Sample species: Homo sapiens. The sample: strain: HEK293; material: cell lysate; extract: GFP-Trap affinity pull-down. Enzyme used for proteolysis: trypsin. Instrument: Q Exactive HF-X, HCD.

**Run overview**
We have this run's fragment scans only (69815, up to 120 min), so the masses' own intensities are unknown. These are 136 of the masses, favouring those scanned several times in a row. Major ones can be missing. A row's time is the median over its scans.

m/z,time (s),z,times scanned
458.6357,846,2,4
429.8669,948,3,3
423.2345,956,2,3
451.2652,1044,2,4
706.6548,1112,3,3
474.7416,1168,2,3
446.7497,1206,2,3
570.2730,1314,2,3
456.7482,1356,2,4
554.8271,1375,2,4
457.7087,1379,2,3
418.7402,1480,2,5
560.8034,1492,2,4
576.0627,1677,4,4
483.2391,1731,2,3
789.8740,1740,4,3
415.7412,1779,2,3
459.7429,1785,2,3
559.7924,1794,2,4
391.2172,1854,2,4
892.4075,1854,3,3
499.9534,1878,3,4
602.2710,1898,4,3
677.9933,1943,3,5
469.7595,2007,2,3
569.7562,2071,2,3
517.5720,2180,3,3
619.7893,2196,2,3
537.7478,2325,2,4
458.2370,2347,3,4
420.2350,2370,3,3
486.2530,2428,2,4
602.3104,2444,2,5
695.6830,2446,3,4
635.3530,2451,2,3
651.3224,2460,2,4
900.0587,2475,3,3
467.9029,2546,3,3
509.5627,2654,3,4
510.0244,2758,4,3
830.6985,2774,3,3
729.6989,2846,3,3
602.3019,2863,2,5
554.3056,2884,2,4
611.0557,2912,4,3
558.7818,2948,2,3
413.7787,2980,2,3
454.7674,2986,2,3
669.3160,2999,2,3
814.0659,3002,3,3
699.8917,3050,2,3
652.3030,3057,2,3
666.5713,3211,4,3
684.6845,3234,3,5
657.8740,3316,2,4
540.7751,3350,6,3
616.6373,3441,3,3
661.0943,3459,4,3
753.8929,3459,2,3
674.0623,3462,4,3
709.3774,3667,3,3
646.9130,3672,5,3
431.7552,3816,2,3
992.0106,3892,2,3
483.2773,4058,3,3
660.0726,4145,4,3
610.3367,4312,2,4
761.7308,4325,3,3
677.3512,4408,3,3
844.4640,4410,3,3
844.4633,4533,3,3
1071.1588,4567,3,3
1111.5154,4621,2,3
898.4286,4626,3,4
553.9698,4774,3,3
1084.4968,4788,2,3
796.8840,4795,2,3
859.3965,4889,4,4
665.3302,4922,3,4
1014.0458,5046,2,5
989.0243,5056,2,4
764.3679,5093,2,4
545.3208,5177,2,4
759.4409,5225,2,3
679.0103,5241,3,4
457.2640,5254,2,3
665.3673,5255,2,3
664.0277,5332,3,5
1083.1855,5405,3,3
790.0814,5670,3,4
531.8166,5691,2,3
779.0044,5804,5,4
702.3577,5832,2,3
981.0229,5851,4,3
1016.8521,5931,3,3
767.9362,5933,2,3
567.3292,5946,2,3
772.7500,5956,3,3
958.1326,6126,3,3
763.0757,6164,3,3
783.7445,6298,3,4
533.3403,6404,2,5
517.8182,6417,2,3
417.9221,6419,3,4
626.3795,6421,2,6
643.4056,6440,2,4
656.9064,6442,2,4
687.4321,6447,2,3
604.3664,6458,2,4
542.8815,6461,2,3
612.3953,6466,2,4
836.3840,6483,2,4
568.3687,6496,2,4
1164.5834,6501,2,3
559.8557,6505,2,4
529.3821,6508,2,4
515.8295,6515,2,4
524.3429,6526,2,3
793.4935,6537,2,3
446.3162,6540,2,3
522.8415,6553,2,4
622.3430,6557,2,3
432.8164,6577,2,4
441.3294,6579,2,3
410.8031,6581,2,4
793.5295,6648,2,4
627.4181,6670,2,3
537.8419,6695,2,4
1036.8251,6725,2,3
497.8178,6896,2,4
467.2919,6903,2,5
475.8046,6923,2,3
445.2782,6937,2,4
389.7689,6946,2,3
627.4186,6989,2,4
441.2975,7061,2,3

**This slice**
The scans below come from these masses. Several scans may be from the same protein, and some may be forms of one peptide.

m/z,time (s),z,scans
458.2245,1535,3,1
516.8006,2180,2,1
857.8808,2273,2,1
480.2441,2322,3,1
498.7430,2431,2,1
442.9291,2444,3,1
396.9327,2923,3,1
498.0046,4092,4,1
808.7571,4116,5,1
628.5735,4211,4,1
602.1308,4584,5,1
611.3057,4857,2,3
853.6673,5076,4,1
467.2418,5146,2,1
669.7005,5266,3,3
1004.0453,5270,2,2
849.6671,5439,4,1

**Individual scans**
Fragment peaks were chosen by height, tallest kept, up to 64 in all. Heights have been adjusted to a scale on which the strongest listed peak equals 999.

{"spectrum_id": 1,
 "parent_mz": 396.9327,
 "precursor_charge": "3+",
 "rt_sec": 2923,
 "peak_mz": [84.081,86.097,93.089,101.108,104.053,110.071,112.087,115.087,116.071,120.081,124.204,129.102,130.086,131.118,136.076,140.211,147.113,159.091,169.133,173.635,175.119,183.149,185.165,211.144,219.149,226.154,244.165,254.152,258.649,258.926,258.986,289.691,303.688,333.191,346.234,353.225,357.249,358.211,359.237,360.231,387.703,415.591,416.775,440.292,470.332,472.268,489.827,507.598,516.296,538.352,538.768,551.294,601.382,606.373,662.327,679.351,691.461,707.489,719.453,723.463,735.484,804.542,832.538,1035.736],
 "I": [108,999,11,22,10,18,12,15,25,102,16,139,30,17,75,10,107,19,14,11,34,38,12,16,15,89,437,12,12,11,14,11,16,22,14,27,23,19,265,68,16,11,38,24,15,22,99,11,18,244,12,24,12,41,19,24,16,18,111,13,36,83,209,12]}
Hits:
1. LPVRPGVLLPK: 99%
From: Cysteine and tyrosine-rich protein 1 (CYYR1, Q96J86)
Ion assignments:
86.097  L/I immonium
244.165  y2
359.237  y10³⁺
538.352  y10²⁺
832.538  b8
129.102  y1-H2O
719.453  b7
84.081  K-NH3 immonium
147.113  y1
489.827  y9²⁺
226.154  y2-H2O
804.542  a8
360.231  b7²⁺
606.373  int. PVRPGV
183.149  a2
416.775  b8²⁺
130.086  y1-NH3
440.292  y8²⁺
357.249  y3
101.108  K immonium
211.144  b2
691.461  a7
470.332  y4
254.152  int. PGV
112.087  R-NH3 immonium

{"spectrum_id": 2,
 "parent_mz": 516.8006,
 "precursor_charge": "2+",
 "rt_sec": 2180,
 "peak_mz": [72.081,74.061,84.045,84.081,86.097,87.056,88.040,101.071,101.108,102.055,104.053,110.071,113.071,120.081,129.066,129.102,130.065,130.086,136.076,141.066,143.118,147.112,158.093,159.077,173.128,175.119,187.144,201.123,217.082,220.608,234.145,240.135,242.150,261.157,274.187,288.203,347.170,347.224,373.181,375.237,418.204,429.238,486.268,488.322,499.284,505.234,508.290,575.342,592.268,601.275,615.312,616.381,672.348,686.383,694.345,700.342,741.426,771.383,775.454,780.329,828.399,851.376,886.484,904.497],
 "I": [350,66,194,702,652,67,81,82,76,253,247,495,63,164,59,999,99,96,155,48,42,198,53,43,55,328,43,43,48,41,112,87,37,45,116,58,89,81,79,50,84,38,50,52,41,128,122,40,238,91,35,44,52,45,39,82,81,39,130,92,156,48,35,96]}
Hits:
1. KESILDLSK: 99%
From: U6 snRNA-associated Sm-like protein LSm7 (LSM7, Q9UK45)
Ion assignments:
129.102  y1-H2O
84.081  K-NH3 immonium
86.097  L/I immonium
102.055  E immonium
147.112  y1
84.045  E-H2O immonium
775.454  y7
508.290  p-NH3²⁺
234.145  y2
130.086  y1-NH3
904.497  y8
240.135  b2-H2O
88.040  D immonium
347.224  y3
101.108  a1
575.342  y5
886.484  b8

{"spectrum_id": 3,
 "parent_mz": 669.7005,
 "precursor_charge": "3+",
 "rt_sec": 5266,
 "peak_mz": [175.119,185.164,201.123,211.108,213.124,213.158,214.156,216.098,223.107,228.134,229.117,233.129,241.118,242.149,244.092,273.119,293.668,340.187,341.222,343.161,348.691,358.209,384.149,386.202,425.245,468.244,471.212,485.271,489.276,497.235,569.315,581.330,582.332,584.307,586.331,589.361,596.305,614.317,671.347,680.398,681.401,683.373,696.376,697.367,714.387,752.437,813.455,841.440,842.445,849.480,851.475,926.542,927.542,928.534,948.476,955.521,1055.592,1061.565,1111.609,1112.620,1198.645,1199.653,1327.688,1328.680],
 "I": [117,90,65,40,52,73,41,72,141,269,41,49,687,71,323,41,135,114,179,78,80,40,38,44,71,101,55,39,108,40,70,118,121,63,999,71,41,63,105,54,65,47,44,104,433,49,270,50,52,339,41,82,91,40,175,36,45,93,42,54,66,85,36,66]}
Hits:
1. VPPSSLVQERSFFVRMK: 90%
From: Neuronal PAS domain-containing protein 1 (NPAS1, Q99742)
Ion assignments:
581.330  b6
468.244  b5
1199.653  y9
680.398  b7
1327.688  b12

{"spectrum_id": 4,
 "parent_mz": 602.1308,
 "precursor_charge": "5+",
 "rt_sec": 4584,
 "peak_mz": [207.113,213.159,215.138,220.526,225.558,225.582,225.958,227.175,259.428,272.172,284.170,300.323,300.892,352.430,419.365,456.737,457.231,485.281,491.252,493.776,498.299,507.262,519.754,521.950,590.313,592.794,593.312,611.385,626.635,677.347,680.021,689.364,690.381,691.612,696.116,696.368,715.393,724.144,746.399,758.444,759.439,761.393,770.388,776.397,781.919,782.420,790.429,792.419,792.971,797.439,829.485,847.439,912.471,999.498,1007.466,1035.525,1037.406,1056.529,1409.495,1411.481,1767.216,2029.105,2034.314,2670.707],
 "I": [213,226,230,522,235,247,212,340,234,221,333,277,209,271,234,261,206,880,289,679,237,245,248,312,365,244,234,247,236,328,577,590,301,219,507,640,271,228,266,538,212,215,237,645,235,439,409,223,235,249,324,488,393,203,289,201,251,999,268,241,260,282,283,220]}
Hits:
1. LILREASSVSEELHKEVQEAFLTLHK: 90%
From: Alpha-ketoglutarate-dependent dioxygenase FTO (FTO, Q9C0B1)
Ion assignments:
485.281  b9²⁺
680.021  y17³⁺
758.444  y6
782.420  y13-NH3²⁺ iso1
790.429  y13²⁺
227.175  b2
284.170  y2
829.485  y7
611.385  y5
498.299  y4
781.919  y13-NH3²⁺

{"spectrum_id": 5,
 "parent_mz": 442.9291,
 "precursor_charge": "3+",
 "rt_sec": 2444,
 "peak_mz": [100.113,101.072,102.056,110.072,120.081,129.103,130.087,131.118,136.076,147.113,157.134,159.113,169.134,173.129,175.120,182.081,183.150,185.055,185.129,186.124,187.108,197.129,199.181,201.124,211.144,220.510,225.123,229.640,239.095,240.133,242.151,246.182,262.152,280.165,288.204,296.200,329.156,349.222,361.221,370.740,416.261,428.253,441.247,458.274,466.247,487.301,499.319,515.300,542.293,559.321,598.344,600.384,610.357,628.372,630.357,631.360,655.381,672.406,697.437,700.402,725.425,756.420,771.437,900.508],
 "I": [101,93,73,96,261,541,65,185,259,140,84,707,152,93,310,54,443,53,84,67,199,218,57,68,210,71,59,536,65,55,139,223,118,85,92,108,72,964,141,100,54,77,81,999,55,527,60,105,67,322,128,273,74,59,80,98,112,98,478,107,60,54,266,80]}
Hits:
1. IQGKDLLTPVSR: 99%
From: Alpha-ketoglutarate-dependent dioxygenase FTO (FTO, Q9C0B1)
Ion assignments:
458.274  y4
229.640  y4²⁺
559.321  y5
175.120  y1
361.221  y3
242.151  b2
598.344  y11-H2O²⁺
262.152  y2
655.381  b6
672.406  y6
101.072  Q immonium
280.165  y5²⁺
441.247  y4-NH3
542.293  b5
225.123  b2-NH3

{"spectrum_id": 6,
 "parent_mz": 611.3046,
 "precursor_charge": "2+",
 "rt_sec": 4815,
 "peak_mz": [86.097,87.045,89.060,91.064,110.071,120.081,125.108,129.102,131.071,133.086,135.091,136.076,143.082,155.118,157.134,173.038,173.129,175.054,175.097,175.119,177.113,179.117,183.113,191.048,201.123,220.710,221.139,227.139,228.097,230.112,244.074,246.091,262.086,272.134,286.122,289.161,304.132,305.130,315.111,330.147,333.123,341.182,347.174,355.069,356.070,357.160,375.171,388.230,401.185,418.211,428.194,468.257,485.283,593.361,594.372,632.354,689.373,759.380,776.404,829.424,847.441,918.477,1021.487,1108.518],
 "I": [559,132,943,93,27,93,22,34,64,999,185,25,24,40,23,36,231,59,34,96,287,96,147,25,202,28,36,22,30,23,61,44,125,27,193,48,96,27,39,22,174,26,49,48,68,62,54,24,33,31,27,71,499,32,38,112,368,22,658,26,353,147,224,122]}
Hits:
1. NM[+15.9949]LATPIM[+15.9949]NGK: 80%
From: Rod cGMP-specific 3',5'-cyclic phosphodiesterase subunit beta (PDE6B, P35913), if the peptide is right
Ion assignments:
776.404  y7
86.097  L/I immonium
847.441  y8
262.086  b2
357.160  b3-H2O
244.074  b2-H2O
375.171  b3
347.174  a3
129.102  y1-H2O
428.194  b4-H2O
829.424  y8-H2O
759.380  y7-NH3

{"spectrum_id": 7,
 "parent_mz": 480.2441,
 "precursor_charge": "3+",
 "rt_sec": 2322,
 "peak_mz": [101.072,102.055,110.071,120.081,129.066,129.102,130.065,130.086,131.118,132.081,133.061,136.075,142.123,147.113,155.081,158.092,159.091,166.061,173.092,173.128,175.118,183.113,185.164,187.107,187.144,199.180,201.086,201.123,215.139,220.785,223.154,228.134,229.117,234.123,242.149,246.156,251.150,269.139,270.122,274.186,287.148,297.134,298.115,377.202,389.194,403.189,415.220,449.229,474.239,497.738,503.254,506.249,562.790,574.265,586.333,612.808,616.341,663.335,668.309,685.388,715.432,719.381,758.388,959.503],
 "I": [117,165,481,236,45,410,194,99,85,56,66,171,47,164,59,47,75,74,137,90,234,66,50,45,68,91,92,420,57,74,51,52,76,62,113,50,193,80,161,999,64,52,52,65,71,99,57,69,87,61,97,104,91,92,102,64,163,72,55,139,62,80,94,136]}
Hits:
1. QWLNSGHINDVR: 99%
From: Protein phosphatase 1 regulatory subunit 12A (PPP1R12A, O14974)
Ion assignments:
274.186  y2
110.071  H immonium
175.118  y1
616.341  y5
101.072  a1
506.249  y9²⁺
403.189  b7-H2O²⁺
503.254  y4
574.265  b10-H2O²⁺
562.790  y10²⁺
474.239  p-H2O³⁺
159.091  W immonium
449.229  y8²⁺
377.202  y6²⁺
287.148  a2
497.738  y9-NH3²⁺
668.309  b6-H2O
298.115  b2-NH3
297.134  b2-H2O
158.092  y1-NH3

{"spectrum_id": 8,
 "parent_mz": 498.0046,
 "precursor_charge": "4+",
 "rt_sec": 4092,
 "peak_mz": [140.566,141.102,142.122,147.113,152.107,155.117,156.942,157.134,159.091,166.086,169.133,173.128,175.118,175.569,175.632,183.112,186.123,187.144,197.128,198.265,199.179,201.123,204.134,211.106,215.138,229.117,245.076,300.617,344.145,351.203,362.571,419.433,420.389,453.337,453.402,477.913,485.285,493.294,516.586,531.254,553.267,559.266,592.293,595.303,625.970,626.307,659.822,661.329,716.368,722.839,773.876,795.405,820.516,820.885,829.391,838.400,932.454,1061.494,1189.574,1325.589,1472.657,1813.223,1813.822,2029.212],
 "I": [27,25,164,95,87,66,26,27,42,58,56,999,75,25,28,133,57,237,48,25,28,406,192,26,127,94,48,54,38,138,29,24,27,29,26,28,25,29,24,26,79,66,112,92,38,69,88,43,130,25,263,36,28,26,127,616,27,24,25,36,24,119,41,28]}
Hits:
1. LTVEDLEKERDFYFGK: 99%
From: Microtubule-associated protein RP/EB family member 1 (MAPRE1, Q15691)
Ion assignments:
173.128  int. TV-CO
838.400  y13²⁺
201.123  int. TV
773.876  y12²⁺
187.144  a2
204.134  y2
351.203  y3
183.112  int. TV-H2O
716.368  y11²⁺
829.391  y13-H2O²⁺
215.138  b2
592.293  y14³⁺
147.113  y1
229.117  int. VE
595.303  y9²⁺
659.822  y10²⁺
626.307  y15³⁺ iso1
559.266  y13³⁺
186.123  y2-H2O
197.128  b2-H2O
245.076  int. ED
661.329  y5
625.970  y15³⁺
344.145  int. VED
477.913  y11³⁺
932.454  y7
211.106  int. VE-H2O
531.254  y8²⁺
1061.494  y8

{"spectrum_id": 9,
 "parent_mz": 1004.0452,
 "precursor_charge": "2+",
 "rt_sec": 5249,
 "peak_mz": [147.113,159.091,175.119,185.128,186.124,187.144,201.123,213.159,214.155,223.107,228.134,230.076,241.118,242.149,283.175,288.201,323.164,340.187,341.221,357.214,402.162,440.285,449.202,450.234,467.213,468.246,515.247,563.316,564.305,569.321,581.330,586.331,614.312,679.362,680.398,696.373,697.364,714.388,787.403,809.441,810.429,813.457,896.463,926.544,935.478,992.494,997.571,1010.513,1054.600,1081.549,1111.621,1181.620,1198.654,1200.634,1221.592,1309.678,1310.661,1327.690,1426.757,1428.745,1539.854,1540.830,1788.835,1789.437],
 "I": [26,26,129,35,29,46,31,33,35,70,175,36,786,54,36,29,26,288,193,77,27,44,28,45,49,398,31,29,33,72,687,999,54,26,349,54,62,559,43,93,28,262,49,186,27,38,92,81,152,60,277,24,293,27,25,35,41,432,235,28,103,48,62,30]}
Same neutral mass as scan 3, at another charge and at about the same time. Shared peaks include that scan's b5, b6, b7 and b12.
Hits:
1. VPPSSLVQERSFFVRMK: 90%
From: Neuronal PAS domain-containing protein 1 (NPAS1, Q99742)
Ion assignments:
581.330  b6
1327.690  b12
468.246  b5
680.398  b7
1426.757  y11
341.221  int. LVQ
1539.854  y12
450.234  b5-H2O
1310.661  b12-NH3
1309.678  b12-H2O
563.316  b6-H2O
810.429  y6-NH3
147.113  y1
1181.620  y9-H2O

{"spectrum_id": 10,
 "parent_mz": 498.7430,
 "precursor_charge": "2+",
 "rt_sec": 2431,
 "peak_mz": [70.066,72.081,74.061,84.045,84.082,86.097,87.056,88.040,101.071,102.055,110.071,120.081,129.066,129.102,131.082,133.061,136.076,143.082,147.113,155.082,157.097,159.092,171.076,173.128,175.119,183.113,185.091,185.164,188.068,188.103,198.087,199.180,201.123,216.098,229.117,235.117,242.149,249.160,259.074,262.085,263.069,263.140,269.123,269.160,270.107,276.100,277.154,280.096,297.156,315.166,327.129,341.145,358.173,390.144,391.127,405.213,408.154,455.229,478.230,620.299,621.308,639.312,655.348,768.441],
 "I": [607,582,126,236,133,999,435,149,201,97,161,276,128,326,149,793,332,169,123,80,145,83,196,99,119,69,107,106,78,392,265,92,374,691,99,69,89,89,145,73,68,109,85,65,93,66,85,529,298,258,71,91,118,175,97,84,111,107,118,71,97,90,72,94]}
Hits:
1. SPPPPYPGNA: 40%
From: Cysteine and tyrosine-rich protein 1 (CYYR1, Q96J86), if the peptide is right
Ion assignments:
70.066  P immonium
87.056  N immonium
136.076  Y immonium
157.097  a2
358.173  y4
185.091  b2
621.308  b6-H2O
341.145  y4-NH3
639.312  b6

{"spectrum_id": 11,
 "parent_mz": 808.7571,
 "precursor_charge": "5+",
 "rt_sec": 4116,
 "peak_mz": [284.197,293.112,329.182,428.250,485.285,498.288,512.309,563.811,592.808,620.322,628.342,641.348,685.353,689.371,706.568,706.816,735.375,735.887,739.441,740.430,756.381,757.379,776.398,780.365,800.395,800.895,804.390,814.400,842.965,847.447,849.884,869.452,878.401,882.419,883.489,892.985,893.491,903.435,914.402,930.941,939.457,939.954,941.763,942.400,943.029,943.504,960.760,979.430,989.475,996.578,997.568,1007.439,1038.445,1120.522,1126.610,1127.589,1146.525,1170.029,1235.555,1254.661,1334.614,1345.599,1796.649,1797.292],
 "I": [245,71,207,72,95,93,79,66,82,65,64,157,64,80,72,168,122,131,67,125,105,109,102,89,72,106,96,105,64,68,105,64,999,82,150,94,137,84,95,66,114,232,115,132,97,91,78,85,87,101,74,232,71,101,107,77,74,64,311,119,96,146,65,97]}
Hits:
1. SAVAVYSYSCEGPEEESEDDSHLEGRDPDIWHVGFK: 60%
From: Alpha-ketoglutarate-dependent dioxygenase FTO (FTO, Q9C0B1), if the peptide is right
Ion assignments:
329.182  b4
756.381  y6-NH3
780.365  y20³⁺
960.760  y25³⁺
428.250  b5
1170.029  y20²⁺
685.353  y11²⁺
Likely interfering peptide: AVLVDLEPGTM[+15.9949]DSVR, charge 2, m/z 809.41; its peaks: b3 284.197, b5 498.288, y8 878.401, y9 1007.439, y10 1120.522, y11 1235.555

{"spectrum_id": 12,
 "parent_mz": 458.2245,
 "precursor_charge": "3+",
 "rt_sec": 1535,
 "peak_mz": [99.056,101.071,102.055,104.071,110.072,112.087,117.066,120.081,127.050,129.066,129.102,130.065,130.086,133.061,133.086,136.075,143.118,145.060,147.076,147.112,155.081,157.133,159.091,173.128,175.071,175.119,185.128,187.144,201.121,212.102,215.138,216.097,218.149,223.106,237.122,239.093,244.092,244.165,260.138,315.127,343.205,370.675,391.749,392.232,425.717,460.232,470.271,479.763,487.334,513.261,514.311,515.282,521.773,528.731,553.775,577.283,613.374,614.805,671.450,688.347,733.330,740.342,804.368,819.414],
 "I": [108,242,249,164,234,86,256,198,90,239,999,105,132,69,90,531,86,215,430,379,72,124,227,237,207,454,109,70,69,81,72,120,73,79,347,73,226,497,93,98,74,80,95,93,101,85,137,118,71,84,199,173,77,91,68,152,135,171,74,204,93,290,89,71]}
Hits:
1. GSGEQDWVNRPK: 99%
From: Interferon regulatory factor 2-binding protein 2 (IRF2BP2, Q7Z5L9)
Ion assignments:
129.102  y1-H2O
244.165  y2
147.112  y1
117.066  a2
102.055  E immonium
101.071  Q immonium
159.091  W immonium
145.060  b2
514.311  y4
614.805  y10²⁺
613.374  y5
130.086  y1-NH3
315.127  int. GEQ
127.050  b2-H2O
112.087  R-NH3 immonium
513.261  y8-NH3²⁺
521.773  y8²⁺

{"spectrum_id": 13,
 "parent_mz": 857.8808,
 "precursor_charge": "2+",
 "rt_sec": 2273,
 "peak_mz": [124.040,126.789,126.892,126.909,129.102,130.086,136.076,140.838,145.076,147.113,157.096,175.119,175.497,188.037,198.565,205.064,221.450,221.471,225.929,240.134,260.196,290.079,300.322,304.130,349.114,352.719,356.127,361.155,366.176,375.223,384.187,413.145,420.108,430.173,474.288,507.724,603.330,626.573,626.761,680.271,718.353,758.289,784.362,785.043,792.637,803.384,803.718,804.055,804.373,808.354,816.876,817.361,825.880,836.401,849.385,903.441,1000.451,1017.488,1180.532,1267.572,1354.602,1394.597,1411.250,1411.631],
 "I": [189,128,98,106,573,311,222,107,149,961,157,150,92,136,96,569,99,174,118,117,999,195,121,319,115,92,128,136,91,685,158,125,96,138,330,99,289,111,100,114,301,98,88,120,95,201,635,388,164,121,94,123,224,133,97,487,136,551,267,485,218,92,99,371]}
Hits:
1. VGM[+15.9949]GSSYNGQDEVDIK: 99%
From: Alpha-ketoglutarate-dependent dioxygenase FTO (FTO, Q9C0B1)
Ion assignments:
260.196  y2
147.113  y1
375.223  y3
129.102  a2
205.064  int. GM[+15.9949]
1017.488  y9
903.441  y8
1267.572  y11
1411.631  y13
474.288  y4
304.130  b3
130.086  y1-NH3
718.353  y6
603.330  y5
1180.532  y10
825.880  p-CH4SO²⁺
136.076  Y immonium
1354.602  y12
384.187  b5-CH4SO
157.096  b2
430.173  b5-H2O
361.155  b4
1000.451  y9-NH3
808.354  y15²⁺
240.134  b3-CH4SO
349.114  int. GM[+15.9949]GS
680.271  b7-H2O
849.385  p-NH3²⁺
1394.597  y13-NH3

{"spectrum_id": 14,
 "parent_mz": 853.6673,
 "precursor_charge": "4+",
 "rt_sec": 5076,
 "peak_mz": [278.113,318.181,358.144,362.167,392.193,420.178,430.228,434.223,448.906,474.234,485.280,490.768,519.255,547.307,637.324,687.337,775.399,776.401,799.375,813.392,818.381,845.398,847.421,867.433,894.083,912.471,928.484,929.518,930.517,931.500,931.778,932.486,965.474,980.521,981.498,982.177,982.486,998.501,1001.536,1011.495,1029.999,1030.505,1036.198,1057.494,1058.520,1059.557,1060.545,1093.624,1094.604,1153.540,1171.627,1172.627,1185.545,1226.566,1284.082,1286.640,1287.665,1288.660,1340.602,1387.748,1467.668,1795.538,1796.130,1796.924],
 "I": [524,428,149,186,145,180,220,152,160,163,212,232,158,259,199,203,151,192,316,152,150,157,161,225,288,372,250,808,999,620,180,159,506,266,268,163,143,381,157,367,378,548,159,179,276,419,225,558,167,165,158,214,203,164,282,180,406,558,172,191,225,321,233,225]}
Hits:
1. AAYNVTLLNFMDPQKM[+15.9949]PYLKEEPYFGMGK: 75%
2. AAYNVTLLNFM[+15.9949]DPQKMPYLKEEPYFGMGK: 10%
From: Alpha-ketoglutarate-dependent dioxygenase FTO (FTO, Q9C0B1)
Ion assignments (first sequence):
1030.505  y17²⁺ iso1
1029.999  y17²⁺
799.375  y7
1185.545  y10
420.178  b4
1057.494  b18²⁺
1226.566  y20²⁺
519.255  b5
845.398  b15-NH3²⁺
392.193  y4

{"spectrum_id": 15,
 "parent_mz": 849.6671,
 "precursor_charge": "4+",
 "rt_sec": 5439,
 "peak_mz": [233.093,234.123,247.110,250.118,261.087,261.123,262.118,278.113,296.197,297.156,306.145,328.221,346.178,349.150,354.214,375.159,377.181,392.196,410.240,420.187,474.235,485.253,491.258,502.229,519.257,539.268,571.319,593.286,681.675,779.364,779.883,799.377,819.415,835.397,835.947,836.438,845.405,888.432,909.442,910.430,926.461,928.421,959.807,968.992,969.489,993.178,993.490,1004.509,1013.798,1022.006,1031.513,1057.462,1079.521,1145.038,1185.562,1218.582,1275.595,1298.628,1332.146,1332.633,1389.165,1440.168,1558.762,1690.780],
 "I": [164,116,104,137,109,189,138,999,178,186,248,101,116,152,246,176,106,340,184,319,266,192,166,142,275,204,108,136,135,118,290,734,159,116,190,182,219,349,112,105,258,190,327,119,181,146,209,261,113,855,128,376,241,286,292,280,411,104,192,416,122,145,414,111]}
Hits:
1. AAYNVTLLNFMDPQKMPYLKEEPYFGMGK: 99%
From: Alpha-ketoglutarate-dependent dioxygenase FTO (FTO, Q9C0B1)
Ion assignments:
278.113  int. YN
1022.006  y17²⁺
799.377  y7
1558.762  y13
1275.595  y21²⁺
1057.462  y9
888.432  y22³⁺
392.196  y4
959.807  y24³⁺
420.187  b4
1185.562  y10
779.883  y13²⁺
1145.038  y19²⁺
1218.582  y20²⁺
519.257  b5
306.145  b3
354.214  int. PQK
1079.521  y18²⁺
845.405  y14²⁺
539.268  y5
1332.146  y22²⁺
485.253  int. PQKM
928.421  y8
261.123  int. PY
491.258  a5
349.150  int. AYN
502.229  b5-NH3
262.118  int. NF
250.118  int. YN-CO
593.286  y10²⁺
681.675  y17³⁺
234.123  int. NF-CO
909.442  y15²⁺
377.181  int. YNV
1298.628  y11
328.221  int. TLL

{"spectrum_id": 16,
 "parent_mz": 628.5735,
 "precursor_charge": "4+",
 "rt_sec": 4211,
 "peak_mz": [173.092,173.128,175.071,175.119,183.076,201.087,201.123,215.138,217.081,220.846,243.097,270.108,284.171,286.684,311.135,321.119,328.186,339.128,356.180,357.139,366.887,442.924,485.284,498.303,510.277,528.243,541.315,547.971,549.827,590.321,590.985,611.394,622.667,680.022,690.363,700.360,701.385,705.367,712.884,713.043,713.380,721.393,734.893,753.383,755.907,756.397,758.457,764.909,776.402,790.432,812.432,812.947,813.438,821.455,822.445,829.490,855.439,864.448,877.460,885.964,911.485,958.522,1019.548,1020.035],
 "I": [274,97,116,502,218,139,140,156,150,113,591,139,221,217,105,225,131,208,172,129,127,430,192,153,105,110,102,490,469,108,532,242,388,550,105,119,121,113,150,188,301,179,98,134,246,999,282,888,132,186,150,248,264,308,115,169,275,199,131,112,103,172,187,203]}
Compared with scan 4, this peptide measures about 495.35 Da lighter. Shared peaks include scan 4's y2, y4, y5, y6, y7, y13²⁺ and y17³⁺.
Hits:
1. EASSVSEELHKEVQEAFLTLHK: 99%
From: Alpha-ketoglutarate-dependent dioxygenase FTO (FTO, Q9C0B1)
Ion assignments:
680.022  y17³⁺
713.380  y12-NH3²⁺
758.457  y6
173.092  a2
611.394  y5
284.171  y2
183.076  b2-H2O
713.043  y18³⁺
1019.548  y17²⁺
790.432  y13²⁺
958.522  y8
829.490  y7
498.303  y4
201.087  b2
270.108  b3-H2O
357.139  b4-H2O
911.485  y15²⁺

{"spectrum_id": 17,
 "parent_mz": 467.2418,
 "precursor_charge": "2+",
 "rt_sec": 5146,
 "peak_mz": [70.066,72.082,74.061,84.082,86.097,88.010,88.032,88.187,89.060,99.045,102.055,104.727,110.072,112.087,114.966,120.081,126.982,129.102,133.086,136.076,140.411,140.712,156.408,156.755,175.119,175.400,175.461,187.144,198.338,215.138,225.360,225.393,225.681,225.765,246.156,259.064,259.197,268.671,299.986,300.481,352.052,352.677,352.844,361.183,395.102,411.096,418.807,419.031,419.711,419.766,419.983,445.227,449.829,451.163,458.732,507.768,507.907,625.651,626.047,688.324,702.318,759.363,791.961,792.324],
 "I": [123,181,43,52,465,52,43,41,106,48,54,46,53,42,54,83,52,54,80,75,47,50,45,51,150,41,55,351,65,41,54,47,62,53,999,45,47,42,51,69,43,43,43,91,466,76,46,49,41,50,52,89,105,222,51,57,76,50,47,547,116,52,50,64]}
Hits: no confident match

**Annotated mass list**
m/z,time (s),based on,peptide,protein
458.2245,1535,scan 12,GSGEQDWVNRPK,IRF2BP2
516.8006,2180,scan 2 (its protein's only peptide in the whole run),KESILDLSK,LSM7 (rests on one peptide)
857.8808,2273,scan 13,VGM[+15.9949]GSSYNGQDEVDIK,FTO
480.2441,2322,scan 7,QWLNSGHINDVR,PPP1R12A
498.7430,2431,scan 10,SPPPPYPGNA (only a guess),"CYYR1, if the peptide is right"
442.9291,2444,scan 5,IQGKDLLTPVSR,FTO
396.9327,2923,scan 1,LPVRPGVLLPK,CYYR1
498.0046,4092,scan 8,LTVEDLEKERDFYFGK,MAPRE1
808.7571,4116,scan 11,SAVAVYSYSCEGPEEESEDDSHLEGRDPDIWHVGFK (uncertain),"FTO, if the peptide is right"
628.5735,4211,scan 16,EASSVSEELHKEVQEAFLTLHK,FTO
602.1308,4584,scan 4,LILREASSVSEELHKEVQEAFLTLHK,FTO
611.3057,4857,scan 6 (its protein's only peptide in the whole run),NM[+15.9949]LATPIM[+15.9949]NGK (uncertain),"PDE6B, if the peptide is right (rests on one peptide)"
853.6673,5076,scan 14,AAYNVTLLNFMDPQKM[+15.9949]PYLKEEPYFGMGK (site uncertain),FTO
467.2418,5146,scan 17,unknown,-
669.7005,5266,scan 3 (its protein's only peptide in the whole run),VPPSSLVQERSFFVRMK,NPAS1 (rests on one peptide)
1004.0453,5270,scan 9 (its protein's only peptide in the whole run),VPPSSLVQERSFFVRMK,NPAS1 (rests on one peptide)
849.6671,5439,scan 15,AAYNVTLLNFMDPQKMPYLKEEPYFGMGK,FTO

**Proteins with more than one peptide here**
- Scans 4, 5, 13, 14, 15 and 16: 5 peptides of Alpha-ketoglutarate-dependent dioxygenase FTO (FTO, Q9C0B1). These scans cover residues 49-74, 85-96, 179-194 and 197-225 of its 505 residues. Scan 11 may belong here too.